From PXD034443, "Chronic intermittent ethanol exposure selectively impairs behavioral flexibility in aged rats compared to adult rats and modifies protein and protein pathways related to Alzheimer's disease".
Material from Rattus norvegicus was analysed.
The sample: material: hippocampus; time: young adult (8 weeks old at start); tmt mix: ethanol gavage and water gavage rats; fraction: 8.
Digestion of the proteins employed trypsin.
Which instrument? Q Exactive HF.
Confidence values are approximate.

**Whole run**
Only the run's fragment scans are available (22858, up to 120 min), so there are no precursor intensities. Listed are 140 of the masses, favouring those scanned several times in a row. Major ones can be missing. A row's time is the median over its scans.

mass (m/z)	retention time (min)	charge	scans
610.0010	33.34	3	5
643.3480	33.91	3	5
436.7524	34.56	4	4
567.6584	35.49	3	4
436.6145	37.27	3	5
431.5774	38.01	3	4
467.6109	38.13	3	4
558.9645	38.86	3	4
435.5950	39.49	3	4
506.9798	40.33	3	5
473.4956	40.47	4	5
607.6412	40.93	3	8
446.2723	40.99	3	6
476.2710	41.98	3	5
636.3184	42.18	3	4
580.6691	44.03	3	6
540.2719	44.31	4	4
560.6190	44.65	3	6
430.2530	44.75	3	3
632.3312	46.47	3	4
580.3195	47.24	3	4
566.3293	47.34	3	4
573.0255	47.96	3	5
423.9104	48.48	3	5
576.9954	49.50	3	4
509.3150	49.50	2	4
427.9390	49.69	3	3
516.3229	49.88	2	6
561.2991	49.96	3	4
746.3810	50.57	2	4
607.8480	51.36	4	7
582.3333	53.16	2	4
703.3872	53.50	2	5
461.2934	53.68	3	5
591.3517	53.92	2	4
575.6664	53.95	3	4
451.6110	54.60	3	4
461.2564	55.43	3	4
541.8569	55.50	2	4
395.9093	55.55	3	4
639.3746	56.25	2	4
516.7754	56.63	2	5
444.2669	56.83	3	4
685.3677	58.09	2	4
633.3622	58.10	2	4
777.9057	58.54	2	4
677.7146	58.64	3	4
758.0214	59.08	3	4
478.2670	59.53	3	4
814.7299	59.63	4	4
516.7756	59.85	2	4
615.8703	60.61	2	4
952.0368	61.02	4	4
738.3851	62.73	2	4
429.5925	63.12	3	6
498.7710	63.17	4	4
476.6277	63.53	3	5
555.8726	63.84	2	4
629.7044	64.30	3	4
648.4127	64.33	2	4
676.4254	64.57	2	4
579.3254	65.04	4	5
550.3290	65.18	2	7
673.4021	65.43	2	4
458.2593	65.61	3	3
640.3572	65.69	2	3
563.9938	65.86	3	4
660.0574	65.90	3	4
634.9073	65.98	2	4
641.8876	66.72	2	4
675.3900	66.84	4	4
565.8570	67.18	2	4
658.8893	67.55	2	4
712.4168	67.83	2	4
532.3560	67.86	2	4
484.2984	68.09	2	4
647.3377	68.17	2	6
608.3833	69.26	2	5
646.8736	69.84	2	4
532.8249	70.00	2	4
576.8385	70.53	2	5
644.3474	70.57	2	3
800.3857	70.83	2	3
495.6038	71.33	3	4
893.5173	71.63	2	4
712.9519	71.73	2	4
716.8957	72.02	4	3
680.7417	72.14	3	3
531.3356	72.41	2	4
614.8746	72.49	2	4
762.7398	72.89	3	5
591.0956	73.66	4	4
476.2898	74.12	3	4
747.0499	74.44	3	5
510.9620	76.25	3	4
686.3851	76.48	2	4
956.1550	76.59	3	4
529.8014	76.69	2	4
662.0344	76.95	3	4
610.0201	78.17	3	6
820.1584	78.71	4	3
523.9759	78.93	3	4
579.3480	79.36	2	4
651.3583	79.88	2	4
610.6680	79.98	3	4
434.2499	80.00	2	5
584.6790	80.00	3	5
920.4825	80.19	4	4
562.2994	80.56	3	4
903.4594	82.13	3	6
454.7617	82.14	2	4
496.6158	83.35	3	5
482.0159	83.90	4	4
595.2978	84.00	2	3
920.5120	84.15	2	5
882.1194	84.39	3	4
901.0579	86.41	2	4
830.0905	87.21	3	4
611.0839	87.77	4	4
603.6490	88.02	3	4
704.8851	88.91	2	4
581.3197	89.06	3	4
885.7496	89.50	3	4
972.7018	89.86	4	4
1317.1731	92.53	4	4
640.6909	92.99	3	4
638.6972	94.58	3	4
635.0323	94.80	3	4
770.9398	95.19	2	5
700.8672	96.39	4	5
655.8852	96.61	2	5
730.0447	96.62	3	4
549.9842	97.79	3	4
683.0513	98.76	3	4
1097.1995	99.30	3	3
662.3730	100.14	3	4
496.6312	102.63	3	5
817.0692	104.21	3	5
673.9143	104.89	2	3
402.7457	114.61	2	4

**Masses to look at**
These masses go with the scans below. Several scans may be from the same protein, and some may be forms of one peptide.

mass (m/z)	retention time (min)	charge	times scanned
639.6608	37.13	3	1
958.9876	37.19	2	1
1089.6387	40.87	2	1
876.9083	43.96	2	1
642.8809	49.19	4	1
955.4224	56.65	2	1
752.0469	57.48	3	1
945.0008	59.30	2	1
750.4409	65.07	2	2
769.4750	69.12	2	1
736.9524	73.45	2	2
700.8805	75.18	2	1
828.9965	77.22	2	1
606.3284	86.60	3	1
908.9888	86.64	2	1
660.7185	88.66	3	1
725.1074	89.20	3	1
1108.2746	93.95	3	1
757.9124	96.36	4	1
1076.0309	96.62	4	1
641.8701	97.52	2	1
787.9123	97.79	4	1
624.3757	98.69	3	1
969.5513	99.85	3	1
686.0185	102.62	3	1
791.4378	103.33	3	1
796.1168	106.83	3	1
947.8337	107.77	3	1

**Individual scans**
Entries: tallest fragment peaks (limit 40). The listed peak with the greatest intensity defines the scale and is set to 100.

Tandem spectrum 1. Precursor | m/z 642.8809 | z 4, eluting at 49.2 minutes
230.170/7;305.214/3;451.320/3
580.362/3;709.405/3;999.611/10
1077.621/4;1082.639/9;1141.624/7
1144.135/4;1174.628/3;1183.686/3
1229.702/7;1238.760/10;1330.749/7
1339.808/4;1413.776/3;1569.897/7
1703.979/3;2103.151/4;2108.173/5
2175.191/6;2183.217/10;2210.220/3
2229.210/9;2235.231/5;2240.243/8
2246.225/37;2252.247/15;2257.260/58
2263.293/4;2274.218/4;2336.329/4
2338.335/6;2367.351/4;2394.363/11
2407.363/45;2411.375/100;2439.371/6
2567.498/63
Assignments:
451.320 y1
580.362 y2
709.405 y3
1238.760 y5
1339.808 y6
1569.897 y8
999.611 b3
1229.702 b5
1330.749 b6
1082.639 b4-H2O
305.214 intact tag
Likeliest peptide: [+304.2071]-FK[+304.2071]DTETPK[+304.2071]EEK[+304.2071] (fairly confident, 90%)
Source protein: Brevican core protein (Bcan, P55068)

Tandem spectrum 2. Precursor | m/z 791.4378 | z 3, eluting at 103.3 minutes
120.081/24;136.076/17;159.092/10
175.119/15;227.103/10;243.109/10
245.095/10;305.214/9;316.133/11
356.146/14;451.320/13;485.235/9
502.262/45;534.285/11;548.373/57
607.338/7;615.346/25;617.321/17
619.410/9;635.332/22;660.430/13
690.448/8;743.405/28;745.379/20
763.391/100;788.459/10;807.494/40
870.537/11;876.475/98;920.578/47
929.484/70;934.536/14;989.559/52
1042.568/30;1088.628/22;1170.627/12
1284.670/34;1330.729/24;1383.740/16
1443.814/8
Assignments:
175.119 y1
502.262 y4
615.346 y5
743.405 y6
929.484 y7
1042.568 y8
1170.627 y9
1284.670 y10
1383.740 y11
534.285 b2
635.332 b3
763.391 b4
876.475 b5
989.559 b6
1088.628 b7
1330.729 b9
1443.814 b10
485.235 y4-NH3
617.321 b3-H2O
745.379 b4-H2O
607.338 a3
243.109 NQ internal
159.092 imm. W
305.214 intact tag
Likeliest peptide: [+304.2071]-DNTQLLVNQLWQLPTER (confident, 99%)
Source protein: Ribosome biogenesis regulatory protein homolog (Rrs1, A1A5P2)

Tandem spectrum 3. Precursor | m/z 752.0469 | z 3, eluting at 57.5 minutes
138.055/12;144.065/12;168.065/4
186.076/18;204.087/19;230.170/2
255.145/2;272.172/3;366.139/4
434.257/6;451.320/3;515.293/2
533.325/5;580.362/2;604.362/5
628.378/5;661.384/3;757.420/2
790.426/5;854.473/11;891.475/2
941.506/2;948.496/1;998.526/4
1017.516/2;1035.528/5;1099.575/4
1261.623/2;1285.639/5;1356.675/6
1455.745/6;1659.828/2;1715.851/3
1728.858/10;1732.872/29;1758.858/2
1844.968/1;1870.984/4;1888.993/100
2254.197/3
Assignments:
272.172 y2
515.293 y5
628.378 y6
757.420 y7
854.473 y8
941.506 y9
998.526 y10
1099.575 y11
1285.639 y13
1356.675 y14
1455.745 y15
434.257 b1
533.325 b2
604.362 b3
661.384 b4
790.426 b5
891.475 b6
948.496 b7
1035.528 b8
1261.623 b10
255.145 y2-NH3
1017.516 b8-H2O
138.055 HexNAc fragment oxonium
144.065 HexNAc fragment oxonium
168.065 HexNAc-2H2O oxonium
186.076 HexNAc-H2O oxonium
204.087 HexNAc oxonium
366.139 HexHexNAc oxonium
1888.993 Y0
Likeliest peptide: [+304.2071]-EVAGETGSPELSGVPR, carrying O-linked sugar of composition HexNAc1Hex1 (+365.132 Da) at an undetermined site (fairly confident, 90%)
Source protein: a variant or close relative of Brevican core protein (Bcan, P55068)

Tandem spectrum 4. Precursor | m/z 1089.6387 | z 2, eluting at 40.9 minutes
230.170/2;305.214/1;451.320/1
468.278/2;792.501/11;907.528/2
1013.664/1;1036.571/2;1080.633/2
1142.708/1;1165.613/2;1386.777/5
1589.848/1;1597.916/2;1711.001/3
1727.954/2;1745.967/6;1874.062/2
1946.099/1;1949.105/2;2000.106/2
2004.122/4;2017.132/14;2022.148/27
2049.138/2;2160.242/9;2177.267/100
Assignments:
451.320 y1
792.501 y4
907.528 y5
1036.571 y6
1165.613 y7
1597.916 y8
1711.001 y9
468.278 b1
1013.664 b3
1142.708 b4
1386.777 b6
1727.954 b9
1080.633 parent-H2O²⁺
305.214 intact tag
Likeliest peptide: [+304.2071]-YLK[+304.2071]EEDANRK[+304.2071] (confident, 99%)
Source protein: Cell adhesion molecule 2 (Cadm2, Q1WIM2)

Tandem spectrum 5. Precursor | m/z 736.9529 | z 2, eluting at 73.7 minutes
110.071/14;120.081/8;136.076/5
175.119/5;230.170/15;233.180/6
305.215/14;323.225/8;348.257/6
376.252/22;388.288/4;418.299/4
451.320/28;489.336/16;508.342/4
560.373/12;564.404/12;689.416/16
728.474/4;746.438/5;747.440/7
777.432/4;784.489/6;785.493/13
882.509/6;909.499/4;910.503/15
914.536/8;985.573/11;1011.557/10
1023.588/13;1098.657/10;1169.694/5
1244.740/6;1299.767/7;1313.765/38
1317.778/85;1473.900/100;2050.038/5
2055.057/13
Assignments:
451.320 y1
564.404 y2
784.489 y4
376.252 b1
489.336 b2
560.373 b3
689.416 b4
746.438 b5
909.499 b6
348.257 a1
136.076 imm. Y
305.215 intact tag
Likeliest peptide: [+304.2071]-ALAEGYLK[+304.2071] (confident, 99%)
Source protein: Solute carrier organic anion transporter family member (Slco1c1, G3V795)

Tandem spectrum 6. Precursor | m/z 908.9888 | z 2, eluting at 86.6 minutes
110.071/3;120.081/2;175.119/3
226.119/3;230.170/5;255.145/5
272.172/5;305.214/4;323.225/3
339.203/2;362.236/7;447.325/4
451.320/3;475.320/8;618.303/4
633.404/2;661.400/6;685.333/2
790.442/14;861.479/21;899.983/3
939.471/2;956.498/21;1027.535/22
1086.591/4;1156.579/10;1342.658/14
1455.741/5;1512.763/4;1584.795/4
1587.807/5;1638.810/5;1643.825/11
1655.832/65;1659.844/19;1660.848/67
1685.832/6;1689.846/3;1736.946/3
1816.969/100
Assignments:
175.119 y1
272.172 y2
618.303 y5
956.498 y8
1027.535 y9
1156.579 y10
1342.658 y11
1455.741 y12
362.236 b1
475.320 b2
661.400 b3
790.442 b4
861.479 b5
1086.591 b7
255.145 y2-NH3
939.471 y8-NH3
447.325 a2
633.404 a3
899.983 parent-H2O²⁺
1816.969 parent
339.203 PQI internal
685.333 PQISC[+57.0215]V internal
305.214 intact tag
Likeliest peptide: [+304.2071]-GLWEAPQISC[+57.0215]VPR (confident, 99%)
Source protein: Brevican core protein (Bcan, P55068)

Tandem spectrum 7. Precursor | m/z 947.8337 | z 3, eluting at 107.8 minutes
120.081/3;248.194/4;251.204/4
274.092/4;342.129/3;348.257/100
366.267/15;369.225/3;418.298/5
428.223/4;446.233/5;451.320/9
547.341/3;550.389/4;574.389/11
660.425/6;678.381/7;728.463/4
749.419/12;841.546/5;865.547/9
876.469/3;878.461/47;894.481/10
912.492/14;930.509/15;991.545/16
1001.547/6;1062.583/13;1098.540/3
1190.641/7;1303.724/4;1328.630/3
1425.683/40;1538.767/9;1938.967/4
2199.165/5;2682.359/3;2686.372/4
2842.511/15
Assignments:
1098.540 y8
1328.630 y10
1425.683 y11
1538.767 y12
418.298 b1
547.341 b2
678.381 b3
749.419 b4
878.461 b5
991.545 b6
1062.583 b7
1190.641 b8
1303.724 b9
120.081 imm. F
Likeliest peptide: [+304.2071]-IEMAELAQILPTEENFLLC[+57.0215]FR (confident, 99%)
Source protein: Calretinin (Calb2, P47728)

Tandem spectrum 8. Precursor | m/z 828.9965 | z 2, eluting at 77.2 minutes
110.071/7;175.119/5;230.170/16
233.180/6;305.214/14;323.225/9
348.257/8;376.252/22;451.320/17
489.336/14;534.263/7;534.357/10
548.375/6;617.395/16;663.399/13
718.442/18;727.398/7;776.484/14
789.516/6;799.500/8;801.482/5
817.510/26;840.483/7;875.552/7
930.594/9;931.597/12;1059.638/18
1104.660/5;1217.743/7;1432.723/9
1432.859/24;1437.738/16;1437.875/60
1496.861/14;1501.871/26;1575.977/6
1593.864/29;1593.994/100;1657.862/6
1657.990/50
Assignments:
451.320 y1
727.398 y3
840.483 y4
376.252 b1
489.336 b2
617.395 b3
718.442 b4
817.510 b5
930.594 b6
1059.638 b7
534.357 y2-CH4SO
663.399 y3-CH4SO
776.484 y4-CH4SO
875.552 y5-CH4SO
1104.660 y7-CH4SO
1217.743 y8-CH4SO
799.500 b5-H2O
348.257 a1
789.516 a5
305.214 intact tag
Likeliest peptide: [+304.2071]-ALQTVIEM[+15.9949]K[+304.2071] (confident, 99%)
Source protein: ERC protein 2 (Erc2, Q8K3M6) (or a close relative)

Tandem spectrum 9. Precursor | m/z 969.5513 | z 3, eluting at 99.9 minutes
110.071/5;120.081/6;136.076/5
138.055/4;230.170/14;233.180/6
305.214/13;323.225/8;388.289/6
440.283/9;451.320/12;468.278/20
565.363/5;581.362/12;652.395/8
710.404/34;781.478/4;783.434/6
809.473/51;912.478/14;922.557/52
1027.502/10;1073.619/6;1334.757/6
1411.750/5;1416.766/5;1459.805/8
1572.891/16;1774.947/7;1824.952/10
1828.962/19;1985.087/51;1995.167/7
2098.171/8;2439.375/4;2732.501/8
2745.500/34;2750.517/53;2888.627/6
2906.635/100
Assignments:
451.320 y1
565.363 y2
652.395 y3
783.434 y4
912.478 y5
1027.502 y6
1459.805 y7
1572.891 y8
1774.947 y10
1985.087 y12
2098.171 y13
2439.375 y16
468.278 b1
581.362 b2
710.404 b3
809.473 b4
922.557 b5
1334.757 b9
1995.167 b12
440.283 a1
781.478 a4
2906.635 parent
136.076 imm. Y
305.214 intact tag
Likeliest peptide: [+304.2071]-YLEVIPLSDIK[+304.2071]DEMSNK[+304.2071] (confident, 99%)
Source protein: Microtubule-actin crosslinking factor 1 (Macf1, M9MMM9)

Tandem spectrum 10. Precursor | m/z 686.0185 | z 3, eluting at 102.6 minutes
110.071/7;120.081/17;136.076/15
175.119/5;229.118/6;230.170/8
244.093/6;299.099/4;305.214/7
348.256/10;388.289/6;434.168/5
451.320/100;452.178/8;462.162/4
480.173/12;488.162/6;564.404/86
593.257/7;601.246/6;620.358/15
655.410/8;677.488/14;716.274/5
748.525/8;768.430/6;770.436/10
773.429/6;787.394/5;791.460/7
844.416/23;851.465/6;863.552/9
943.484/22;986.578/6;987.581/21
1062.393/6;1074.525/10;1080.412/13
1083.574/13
Assignments:
451.320 y1
564.404 y2
677.488 y3
748.525 y4
863.552 y5
480.173 b5
593.257 b6
1080.412 b10
299.099 b4-H2O
462.162 b5-H2O
1062.393 b10-H2O
452.178 a5
229.118 ID internal
244.093 EN internal
488.162 DENE internal
136.076 imm. Y
305.214 intact tag
Likeliest peptide: DGSGYIDENELDALLK[+304.2071] (confident, 99%)
Source protein: Calretinin (Calb2, P47728)

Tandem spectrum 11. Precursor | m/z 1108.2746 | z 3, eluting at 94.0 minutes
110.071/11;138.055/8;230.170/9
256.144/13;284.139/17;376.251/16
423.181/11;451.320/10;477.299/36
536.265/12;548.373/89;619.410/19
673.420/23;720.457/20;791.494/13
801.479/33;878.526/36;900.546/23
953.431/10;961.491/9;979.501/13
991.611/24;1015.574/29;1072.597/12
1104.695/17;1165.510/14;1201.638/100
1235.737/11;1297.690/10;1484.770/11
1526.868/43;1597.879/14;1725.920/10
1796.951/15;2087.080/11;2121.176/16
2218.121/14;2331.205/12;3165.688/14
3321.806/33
Assignments:
451.320 y1
548.373 y2
619.410 y3
720.457 y4
791.494 y5
878.526 y6
991.611 y7
1104.695 y8
1235.737 y9
1526.868 y12
376.251 b1
477.299 b2
673.420 b4
801.479 b5
900.546 b6
1015.574 b7
1072.597 b8
1201.638 b9
1484.770 b11
1725.920 b13
1796.951 b14
256.144 PW-CO internal
284.139 PW internal
423.181 PGHM internal
536.265 PGHMI internal
110.071 imm. H
Likeliest peptide: [+304.2071]-ATPVQVDGEPWIQAPGHMIISATAPK[+304.2071] (confident, 99%)
Source protein: Diacylglycerol kinase theta (Dgkq, D3ZEY4)

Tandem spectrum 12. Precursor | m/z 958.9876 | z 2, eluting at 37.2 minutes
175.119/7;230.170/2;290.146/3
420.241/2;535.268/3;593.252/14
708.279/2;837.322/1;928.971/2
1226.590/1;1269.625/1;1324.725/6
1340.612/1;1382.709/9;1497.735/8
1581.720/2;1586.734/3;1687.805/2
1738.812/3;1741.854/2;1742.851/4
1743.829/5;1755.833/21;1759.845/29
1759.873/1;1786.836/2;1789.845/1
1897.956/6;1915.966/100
Assignments:
175.119 y1
290.146 y2
593.252 y5
708.279 y6
837.322 y7
1269.625 y8
1382.709 y9
1497.735 y10
420.241 b1
535.268 b2
1324.725 b6
1742.851 b10
Likeliest peptide: [+304.2071]-DDLK[+304.2071]EDSSEDR (confident, 99%)
Source protein: Brevican core protein (Bcan, P55068)

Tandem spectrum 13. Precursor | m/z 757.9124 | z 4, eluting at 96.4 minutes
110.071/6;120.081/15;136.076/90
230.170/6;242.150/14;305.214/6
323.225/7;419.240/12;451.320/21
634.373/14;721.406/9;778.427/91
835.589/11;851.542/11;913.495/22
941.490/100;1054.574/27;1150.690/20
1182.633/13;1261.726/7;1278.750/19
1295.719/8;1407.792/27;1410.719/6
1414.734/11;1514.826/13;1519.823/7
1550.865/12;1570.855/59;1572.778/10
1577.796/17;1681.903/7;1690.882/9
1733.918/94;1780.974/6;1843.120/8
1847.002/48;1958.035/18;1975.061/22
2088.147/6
Assignments:
419.240 y3
851.542 y4
1150.690 y7
1278.750 y8
1407.792 y9
1570.855 y10
1733.918 y11
1847.002 y12
1975.061 y13
2088.147 y14
634.373 b3
721.406 b4
778.427 b5
941.490 b6
1054.574 b7
1182.633 b8
1295.719 b9
1261.726 y8-NH3
1958.035 y13-NH3
913.495 a6
1514.826 parent²⁺
242.150 LQ internal
120.081 imm. F
136.076 imm. Y
305.214 intact tag
Likeliest peptide: [+304.2071]-LTDSGYLQLYYEQGLEK[+304.2071]PFR (confident, 99%)
Source protein: Stonin-2 (Ston2, D4AB66)

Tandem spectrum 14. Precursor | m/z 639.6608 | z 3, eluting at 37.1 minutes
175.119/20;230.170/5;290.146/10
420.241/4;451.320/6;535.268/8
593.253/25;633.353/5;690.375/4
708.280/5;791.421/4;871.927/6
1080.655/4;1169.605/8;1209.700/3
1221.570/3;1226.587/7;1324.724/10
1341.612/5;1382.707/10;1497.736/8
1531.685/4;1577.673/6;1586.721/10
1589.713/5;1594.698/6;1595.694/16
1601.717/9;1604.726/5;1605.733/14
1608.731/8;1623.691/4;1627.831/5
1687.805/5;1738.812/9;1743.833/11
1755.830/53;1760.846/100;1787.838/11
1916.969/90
Same neutral mass as scan 12, at another charge and at about the same time. Recurring here: that scan's b2, b6, y1, y2, y5, y6, y9 and y10.
Assignments:
175.119 y1
290.146 y2
593.253 y5
708.280 y6
1382.707 y9
1497.736 y10
420.241 b1
535.268 b2
1080.655 b4
1209.700 b5
1324.724 b6
1627.831 b9
871.927 b10²⁺
1916.969 parent
Likeliest peptide: [+304.2071]-DDLK[+304.2071]EDSSEDR (confident, 99%)
Source protein: Brevican core protein (Bcan, P55068)

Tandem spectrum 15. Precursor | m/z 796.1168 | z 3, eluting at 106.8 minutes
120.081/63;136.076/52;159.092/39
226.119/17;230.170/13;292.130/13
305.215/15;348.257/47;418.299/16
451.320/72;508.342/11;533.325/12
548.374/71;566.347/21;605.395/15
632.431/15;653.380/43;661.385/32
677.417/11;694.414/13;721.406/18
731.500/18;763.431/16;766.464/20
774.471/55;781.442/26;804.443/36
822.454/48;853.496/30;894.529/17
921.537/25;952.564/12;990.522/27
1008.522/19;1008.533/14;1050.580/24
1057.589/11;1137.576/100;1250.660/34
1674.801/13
Assignments:
451.320 y1
566.347 y2
653.380 y3
766.464 y4
853.496 y5
952.564 y6
721.406 b4
822.454 b5
1008.533 b6
1137.576 b7
1250.660 b8
804.443 b5-H2O
990.522 b6-H2O
159.092 imm. W
305.215 intact tag
Likeliest peptide: [+304.2071]-DSITTWEILAVSLSDK[+304.2071] (confident, 98%)
Source protein: Complement C3 (C3, P01026)
Another precursor seems to contribute: [+304.2071]-LDQLFEM[+15.9949]ADQYQYQVVLVEPK[+304.2071]/4 at m/z 795.93, with b2 533.325, y2 548.374, b3 661.385, y3 677.417, b4 774.471, b5 921.537, b6 1050.580, b11 1674.801

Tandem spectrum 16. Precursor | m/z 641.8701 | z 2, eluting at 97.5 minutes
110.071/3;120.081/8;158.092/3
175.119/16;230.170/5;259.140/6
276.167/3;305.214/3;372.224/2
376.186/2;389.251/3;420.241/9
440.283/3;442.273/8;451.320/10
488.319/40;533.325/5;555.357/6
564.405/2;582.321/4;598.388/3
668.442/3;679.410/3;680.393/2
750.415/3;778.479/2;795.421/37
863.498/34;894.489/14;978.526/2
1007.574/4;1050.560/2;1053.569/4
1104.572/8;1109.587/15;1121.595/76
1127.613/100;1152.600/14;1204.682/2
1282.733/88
Assignments:
175.119 y1
276.167 y2
389.251 y3
488.319 y4
750.415 y6
863.498 y7
420.241 b1
533.325 b2
680.393 b3
795.421 b4
894.489 b5
1007.574 b6
158.092 y1-NH3
259.140 y2-NH3
372.224 y3-NH3
1282.733 parent
376.186 IFD internal
120.081 imm. F
305.214 intact tag
Likeliest peptide: [+304.2071]-DIFDVLTR (confident, 99%)
Source protein: Myotubularin (Mtm1, Q6AXQ4)

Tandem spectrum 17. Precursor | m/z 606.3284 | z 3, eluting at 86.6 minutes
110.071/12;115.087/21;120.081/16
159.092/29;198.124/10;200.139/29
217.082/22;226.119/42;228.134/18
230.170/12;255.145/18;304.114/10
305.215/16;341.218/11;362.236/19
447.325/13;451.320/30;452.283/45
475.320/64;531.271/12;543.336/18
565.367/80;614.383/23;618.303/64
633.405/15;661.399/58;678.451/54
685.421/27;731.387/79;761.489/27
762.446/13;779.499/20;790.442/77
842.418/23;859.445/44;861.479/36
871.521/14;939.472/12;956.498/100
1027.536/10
The same neutral mass as scan 6, in a different charge state and at about the same time. The peaks in common include that scan's b1, b2, b3, b4, b5, y5, y8 and y9.
Assignments:
531.271 y4
618.303 y5
731.387 y6
859.445 y7
956.498 y8
1027.536 y9
362.236 b1
475.320 b2
661.399 b3
790.442 b4
861.479 b5
255.145 y2-NH3
842.418 y7-NH3
939.472 y8-NH3
447.325 a2
633.405 a3
762.446 a4
198.124 PQ-CO internal
226.119 PQ internal
159.092 imm. W
305.215 intact tag
Likeliest peptide: [+304.2071]-GLWEAPQISC[+57.0215]VPR (confident, 99%)
Source protein: Brevican core protein (Bcan, P55068)

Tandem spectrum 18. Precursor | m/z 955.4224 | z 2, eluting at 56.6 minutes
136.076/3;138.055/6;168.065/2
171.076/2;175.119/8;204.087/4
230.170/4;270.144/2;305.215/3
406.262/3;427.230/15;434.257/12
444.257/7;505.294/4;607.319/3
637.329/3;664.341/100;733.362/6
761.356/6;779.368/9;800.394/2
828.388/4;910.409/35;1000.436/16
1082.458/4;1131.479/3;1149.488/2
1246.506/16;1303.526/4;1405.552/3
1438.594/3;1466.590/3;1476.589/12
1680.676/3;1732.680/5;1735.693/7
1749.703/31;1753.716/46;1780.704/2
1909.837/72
Assignments:
175.119 y1
444.257 y4
607.319 y5
664.341 y6
779.368 y7
910.409 y8
1082.458 y10
1405.552 y12
1476.589 y13
434.257 b1
505.294 b2
828.388 b4
1000.436 b6
1131.479 b7
1246.506 b8
1303.526 b9
1466.590 b10
427.230 y4-NH3
761.356 y7-H2O
406.262 a1
637.329 a3
800.394 a4
1438.594 a10
1909.837 parent
171.076 P[+15.9949]G internal
270.144 P[+15.9949]GV internal
136.076 imm. Y
305.215 intact tag
Likeliest peptide: [+304.2071]-EAC[+57.0215]YGDMDGYP[+15.9949]GVR (confident, 99%)
Source protein: Brevican core protein (Bcan, P55068)

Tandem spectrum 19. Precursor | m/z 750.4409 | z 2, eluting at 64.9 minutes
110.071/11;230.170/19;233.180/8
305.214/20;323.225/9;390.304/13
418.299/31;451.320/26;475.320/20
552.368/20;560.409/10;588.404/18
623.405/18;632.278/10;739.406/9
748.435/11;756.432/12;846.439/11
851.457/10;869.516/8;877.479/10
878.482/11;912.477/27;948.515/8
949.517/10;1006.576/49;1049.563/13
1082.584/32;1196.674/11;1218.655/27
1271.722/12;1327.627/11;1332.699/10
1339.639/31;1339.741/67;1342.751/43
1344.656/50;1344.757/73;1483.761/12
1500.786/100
Assignments:
451.320 y1
552.368 y2
623.405 y3
912.477 y5
1082.584 y7
418.299 b1
475.320 b2
588.404 b3
748.435 b4
877.479 b5
948.515 b6
1049.563 b7
390.304 a1
560.409 a3
305.214 intact tag
878.482 b5 M+1
Likeliest peptide: [+304.2071]-LGIC[+57.0215]EATK[+304.2071] (confident, 99%)
Source protein: Solute carrier organic anion transporter family member (Slco1c1, G3V795)

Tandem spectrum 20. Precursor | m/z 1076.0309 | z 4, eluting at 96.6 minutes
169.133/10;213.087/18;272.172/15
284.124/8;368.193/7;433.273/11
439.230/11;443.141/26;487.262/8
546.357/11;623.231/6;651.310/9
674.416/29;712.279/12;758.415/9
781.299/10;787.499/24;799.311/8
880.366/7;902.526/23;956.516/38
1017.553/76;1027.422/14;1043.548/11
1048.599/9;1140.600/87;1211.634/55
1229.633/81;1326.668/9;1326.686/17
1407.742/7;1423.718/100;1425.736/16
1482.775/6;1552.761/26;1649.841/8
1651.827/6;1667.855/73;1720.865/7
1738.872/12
Assignments:
272.172 y2
487.262 y4
758.415 y7
956.516 y9
1043.548 y10
1140.600 y11
1211.634 y12
1326.668 y13
1423.718 y14
1552.761 y15
1651.827 y16
433.273 b1
546.357 b2
674.416 b3
787.499 b4
902.526 b5
1017.553 b6
1229.633 b8
1326.686 b9
1482.775 b11
1667.855 b13
1407.742 b10-H2O
1649.841 b13-H2O
213.087 DP internal
284.124 PDA internal
368.193 PVGN internal
439.230 PVGNA internal
443.141 DDPD internal
Likeliest peptide: [+304.2071]-QLQIDDPDPVGNAALPDDDPTASVEPDAPSPTSALSQPR (confident, 99%)
Source protein: Stonin-2 (Ston2, D4AB66)

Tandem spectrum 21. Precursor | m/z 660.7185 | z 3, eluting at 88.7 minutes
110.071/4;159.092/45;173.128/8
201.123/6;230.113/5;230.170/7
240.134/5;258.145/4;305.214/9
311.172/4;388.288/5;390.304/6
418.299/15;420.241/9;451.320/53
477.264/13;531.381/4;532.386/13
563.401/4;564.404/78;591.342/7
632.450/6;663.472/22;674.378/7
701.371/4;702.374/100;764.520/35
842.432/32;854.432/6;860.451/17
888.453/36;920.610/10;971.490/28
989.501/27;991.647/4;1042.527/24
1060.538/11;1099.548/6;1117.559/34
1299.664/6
Assignments:
451.320 y1
564.404 y2
663.472 y3
764.520 y4
920.610 y6
991.647 y7
420.241 b1
477.264 b2
702.374 b4
888.453 b5
989.501 b6
1060.538 b7
1117.559 b8
971.490 b6-H2O
1042.527 b7-H2O
1099.548 b8-H2O
1299.664 b10-H2O
674.378 a4
173.128 VT-CO internal
201.123 VT internal
230.113 TAG internal
240.134 GVT-H2O internal
258.145 GVT internal
159.092 imm. W
305.214 intact tag
Likeliest peptide: [+304.2071]-DGPQWTAGVTVLK[+304.2071] (confident, 99%)
Source protein: Cation-independent mannose-6-phosphate receptor (Igf2r, G3V824)

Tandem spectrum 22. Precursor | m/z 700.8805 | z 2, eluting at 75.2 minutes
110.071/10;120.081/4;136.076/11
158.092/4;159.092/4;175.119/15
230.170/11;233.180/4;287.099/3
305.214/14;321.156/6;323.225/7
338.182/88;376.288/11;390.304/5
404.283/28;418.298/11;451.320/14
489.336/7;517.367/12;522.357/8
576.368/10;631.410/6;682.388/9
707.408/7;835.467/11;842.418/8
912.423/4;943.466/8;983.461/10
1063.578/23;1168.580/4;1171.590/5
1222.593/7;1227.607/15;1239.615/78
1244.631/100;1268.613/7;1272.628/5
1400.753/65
Assignments:
175.119 y1
338.182 y2
912.423 y7
983.461 y8
418.298 b1
489.336 b2
576.368 b3
707.408 b4
835.467 b5
1063.578 b7
158.092 y1-NH3
321.156 y2-NH3
390.304 a1
1400.753 parent
136.076 imm. Y
305.214 intact tag
Likeliest peptide: [+304.2071]-LASMQLDYR (confident, 99%)
Source protein: Cation-independent mannose-6-phosphate receptor (Igf2r, G3V824)

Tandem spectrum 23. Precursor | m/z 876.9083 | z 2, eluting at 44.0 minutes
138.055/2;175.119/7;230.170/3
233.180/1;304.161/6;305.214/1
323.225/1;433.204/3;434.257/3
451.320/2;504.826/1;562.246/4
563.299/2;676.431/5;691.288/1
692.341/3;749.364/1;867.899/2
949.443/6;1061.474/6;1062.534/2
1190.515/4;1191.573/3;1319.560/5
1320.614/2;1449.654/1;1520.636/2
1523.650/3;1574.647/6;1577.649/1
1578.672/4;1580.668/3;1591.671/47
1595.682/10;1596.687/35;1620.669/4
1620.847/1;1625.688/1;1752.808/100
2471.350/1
Assignments:
175.119 y1
304.161 y2
433.204 y3
562.246 y4
691.288 y5
1061.474 y9
1190.515 y10
1319.560 y11
434.257 b1
563.299 b2
692.341 b3
749.364 b4
949.443 b6
1062.534 b7
1191.573 b8
1320.614 b9
1449.654 b10
867.899 parent-H2O²⁺
1752.808 parent
305.214 intact tag
Likeliest peptide: [+304.2071]-EEEGEALEEEER (confident, 99%)
Source protein: Brevican core protein (Bcan, P55068)

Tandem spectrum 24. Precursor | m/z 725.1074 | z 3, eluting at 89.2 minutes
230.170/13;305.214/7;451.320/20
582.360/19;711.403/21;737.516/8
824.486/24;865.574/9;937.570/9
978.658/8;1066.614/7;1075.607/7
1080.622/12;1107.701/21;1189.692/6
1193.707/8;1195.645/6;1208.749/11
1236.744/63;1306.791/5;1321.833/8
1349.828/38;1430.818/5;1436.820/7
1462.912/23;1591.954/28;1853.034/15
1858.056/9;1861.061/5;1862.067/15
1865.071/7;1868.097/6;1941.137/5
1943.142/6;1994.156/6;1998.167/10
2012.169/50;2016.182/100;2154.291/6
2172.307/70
Assignments:
451.320 y1
582.360 y2
711.403 y3
824.486 y4
937.570 y5
1066.614 y6
1195.645 y7
737.516 b1
865.574 b2
978.658 b3
1107.701 b4
1236.744 b5
1349.828 b6
1462.912 b7
1591.954 b8
1208.749 a5
1321.833 a6
305.214 intact tag
Likeliest peptide: [+304.2071]-K[+304.2071]QLEEILEMK[+304.2071] (confident, 99%)
Source protein: ERC protein 2 (Erc2, Q8K3M6)

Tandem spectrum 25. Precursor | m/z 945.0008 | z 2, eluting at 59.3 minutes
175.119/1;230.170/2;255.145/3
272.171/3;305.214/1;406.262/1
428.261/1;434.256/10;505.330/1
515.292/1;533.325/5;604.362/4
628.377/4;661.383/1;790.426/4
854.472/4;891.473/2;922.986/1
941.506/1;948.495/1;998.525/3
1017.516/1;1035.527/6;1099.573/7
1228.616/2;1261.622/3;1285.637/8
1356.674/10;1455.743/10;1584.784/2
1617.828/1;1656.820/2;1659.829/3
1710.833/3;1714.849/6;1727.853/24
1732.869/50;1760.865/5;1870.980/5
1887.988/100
Assignments:
175.119 y1
272.171 y2
428.261 y4
515.292 y5
628.377 y6
854.472 y8
941.506 y9
998.525 y10
1099.573 y11
1228.616 y12
1285.637 y13
1356.674 y14
1455.743 y15
434.256 b1
533.325 b2
604.362 b3
661.383 b4
790.426 b5
891.473 b6
948.495 b7
1035.527 b8
1261.622 b10
1617.828 b14
255.145 y2-NH3
1017.516 b8-H2O
406.262 a1
505.330 a2
305.214 intact tag
Likeliest peptide: [+304.2071]-EVAGETGSPELSGVPR (confident, 99%)
Source protein: a variant or close relative of Brevican core protein (Bcan, P55068)

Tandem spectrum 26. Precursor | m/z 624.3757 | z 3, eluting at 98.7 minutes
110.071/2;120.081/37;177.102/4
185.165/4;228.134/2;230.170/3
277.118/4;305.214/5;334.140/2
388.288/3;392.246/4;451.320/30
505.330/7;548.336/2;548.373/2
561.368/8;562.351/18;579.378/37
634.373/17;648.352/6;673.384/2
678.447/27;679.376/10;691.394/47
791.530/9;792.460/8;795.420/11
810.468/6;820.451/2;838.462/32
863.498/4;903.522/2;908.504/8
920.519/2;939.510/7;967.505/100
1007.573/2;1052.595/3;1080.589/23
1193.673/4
Assignments:
451.320 y1
579.378 y2
678.447 y3
791.530 y4
392.246 b1
505.330 b2
634.373 b3
691.394 b4
838.462 b5
967.505 b6
1080.589 b7
1193.673 b8
561.368 y2-H2O
562.351 y2-NH3
673.384 b4-H2O
820.451 b5-H2O
810.468 a5
939.510 a6
1052.595 a7
228.134 VQ internal
277.118 FE internal
334.140 EGF internal
120.081 imm. F
305.214 intact tag
Likeliest peptide: [+304.2071]-SIEGFEILVQK[+304.2071] (confident, 99%)
Source protein: Myotubularin (Mtm1, Q6AXQ4)

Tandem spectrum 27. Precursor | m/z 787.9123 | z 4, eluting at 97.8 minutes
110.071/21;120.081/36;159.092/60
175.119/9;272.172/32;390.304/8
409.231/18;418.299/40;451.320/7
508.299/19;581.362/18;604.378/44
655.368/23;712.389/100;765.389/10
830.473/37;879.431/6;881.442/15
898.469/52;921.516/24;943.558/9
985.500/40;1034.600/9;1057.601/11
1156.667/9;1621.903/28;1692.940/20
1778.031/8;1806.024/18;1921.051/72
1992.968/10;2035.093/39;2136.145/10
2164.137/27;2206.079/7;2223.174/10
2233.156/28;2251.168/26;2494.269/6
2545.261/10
Assignments:
175.119 y1
272.172 y2
409.231 y3
508.299 y4
655.368 y5
712.389 y6
898.469 y7
985.500 y8
1992.968 y17
2206.079 y19
2545.261 y22
418.299 b1
604.378 b2
830.473 b4
943.558 b5
1057.601 b6
1156.667 b7
1621.903 b11
1692.940 b12
1806.024 b13
1921.051 b14
2035.093 b15
2164.137 b16
2251.168 b17
2494.269 b19
881.442 y7-NH3
2233.156 b17-H2O
390.304 a1
1778.031 a13
2136.145 a16
2223.174 a17
110.071 imm. H
120.081 imm. F
159.092 imm. W
Likeliest peptide: [+304.2071]-IWPEINVPRPDALDNESWGFVHPR (confident, 99%)
Source protein: Fam134c protein (Retreg3, B2GV94)

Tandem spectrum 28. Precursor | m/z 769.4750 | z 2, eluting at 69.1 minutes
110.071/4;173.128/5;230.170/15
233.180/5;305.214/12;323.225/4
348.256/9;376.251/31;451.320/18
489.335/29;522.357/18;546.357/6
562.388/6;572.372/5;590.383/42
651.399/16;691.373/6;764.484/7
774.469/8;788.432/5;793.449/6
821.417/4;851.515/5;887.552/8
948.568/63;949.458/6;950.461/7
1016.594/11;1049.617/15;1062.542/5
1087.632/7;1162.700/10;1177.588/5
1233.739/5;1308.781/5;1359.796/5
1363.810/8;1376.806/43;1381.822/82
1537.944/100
Assignments:
451.320 y1
522.357 y2
651.399 y3
764.484 y4
851.515 y5
948.568 y6
1049.617 y7
1162.700 y8
376.251 b1
489.335 b2
590.383 b3
774.469 b5
887.552 b6
1016.594 b7
1087.632 b8
572.372 b3-H2O
348.256 a1
562.388 a3
1537.944 parent
305.214 intact tag
Likeliest peptide: [+304.2071]-ALTPSIEAK[+304.2071] (confident, 99%)
Source protein: Ataxin 2 (Atxn2, A0A8I5ZRB2)

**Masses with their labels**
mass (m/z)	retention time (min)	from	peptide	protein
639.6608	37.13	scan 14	[+304.2071]-DDLK[+304.2071]EDSSEDR	Bcan
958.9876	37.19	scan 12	[+304.2071]-DDLK[+304.2071]EDSSEDR	Bcan
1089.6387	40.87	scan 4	[+304.2071]-YLK[+304.2071]EEDANRK[+304.2071]	Cadm2
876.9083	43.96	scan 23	[+304.2071]-EEEGEALEEEER	Bcan
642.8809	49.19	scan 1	[+304.2071]-FK[+304.2071]DTETPK[+304.2071]EEK[+304.2071]	Bcan
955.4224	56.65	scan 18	[+304.2071]-EAC[+57.0215]YGDMDGYP[+15.9949]GVR	Bcan
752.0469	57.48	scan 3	[+304.2071]-EVAGETGSPELSGVPR with O-linked sugar of composition HexNAc1Hex1 (+365.132 Da); the site is not settled	a variant or close relative of Bcan
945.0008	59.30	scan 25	[+304.2071]-EVAGETGSPELSGVPR	a variant or close relative of Bcan
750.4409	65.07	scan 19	[+304.2071]-LGIC[+57.0215]EATK[+304.2071]	Slco1c1
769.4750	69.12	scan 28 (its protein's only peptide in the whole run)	[+304.2071]-ALTPSIEAK[+304.2071]	Atxn2 (rests on one peptide)
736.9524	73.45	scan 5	[+304.2071]-ALAEGYLK[+304.2071]	Slco1c1
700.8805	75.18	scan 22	[+304.2071]-LASMQLDYR	Igf2r
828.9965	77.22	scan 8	[+304.2071]-ALQTVIEM[+15.9949]K[+304.2071]	Erc2 (or a close relative)
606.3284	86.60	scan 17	[+304.2071]-GLWEAPQISC[+57.0215]VPR	Bcan
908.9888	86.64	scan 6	[+304.2071]-GLWEAPQISC[+57.0215]VPR	Bcan
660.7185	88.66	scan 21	[+304.2071]-DGPQWTAGVTVLK[+304.2071]	Igf2r
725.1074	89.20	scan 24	[+304.2071]-K[+304.2071]QLEEILEMK[+304.2071]	Erc2
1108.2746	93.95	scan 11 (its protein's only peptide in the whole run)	[+304.2071]-ATPVQVDGEPWIQAPGHMIISATAPK[+304.2071]	Dgkq (rests on one peptide)
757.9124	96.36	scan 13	[+304.2071]-LTDSGYLQLYYEQGLEK[+304.2071]PFR	Ston2
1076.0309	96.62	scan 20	[+304.2071]-QLQIDDPDPVGNAALPDDDPTASVEPDAPSPTSALSQPR	Ston2
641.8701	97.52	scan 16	[+304.2071]-DIFDVLTR	Mtm1
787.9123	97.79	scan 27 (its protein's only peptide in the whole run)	[+304.2071]-IWPEINVPRPDALDNESWGFVHPR	Retreg3 (rests on one peptide)
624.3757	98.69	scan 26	[+304.2071]-SIEGFEILVQK[+304.2071]	Mtm1
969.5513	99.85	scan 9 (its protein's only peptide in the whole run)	[+304.2071]-YLEVIPLSDIK[+304.2071]DEMSNK[+304.2071]	Macf1 (rests on one peptide)
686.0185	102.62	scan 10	DGSGYIDENELDALLK[+304.2071]	Calb2
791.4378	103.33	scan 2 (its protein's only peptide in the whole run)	[+304.2071]-DNTQLLVNQLWQLPTER	Rrs1 (rests on one peptide)
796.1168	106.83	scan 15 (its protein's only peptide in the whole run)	[+304.2071]-DSITTWEILAVSLSDK[+304.2071]	C3 (rests on one peptide)
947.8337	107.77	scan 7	[+304.2071]-IEMAELAQILPTEENFLLC[+57.0215]FR	Calb2

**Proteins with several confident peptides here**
- Scans 1, 3, 6, 12, 14, 17, 18, 23 and 25: 6 peptides of Brevican core protein (Bcan, P55068) or of its close relatives.
- Scans 5 and 19: 2 peptides of Solute carrier organic anion transporter family member (Slco1c1, G3V795). These scans cover residues 57-64 and 423-430 of its 716 residues.
- Scans 7 and 10: 2 peptides of Calretinin (Calb2, P47728). These scans cover residues 83-103 and 210-225 of its 271 residues.
- Scans 8 and 24: 2 peptides of ERC protein 2 (Erc2, Q8K3M6). These scans cover residues 375-383 and 846-855 of its 957 residues. 1 of the peptides could also come from a close relative.
- Scans 13 and 20: 2 peptides of Stonin-2 (Ston2, D4AB66). These scans cover residues 384-422 and 450-469 of its 895 residues.
- Scans 16 and 26: 2 peptides of Myotubularin (Mtm1, Q6AXQ4). These scans cover residues 132-139 and 399-409 of its 602 residues.
- Scans 21 and 22: 2 peptides of Cation-independent mannose-6-phosphate receptor (Igf2r, G3V824). These scans cover residues 1433-1445 and 1860-1868 of its 2481 residues.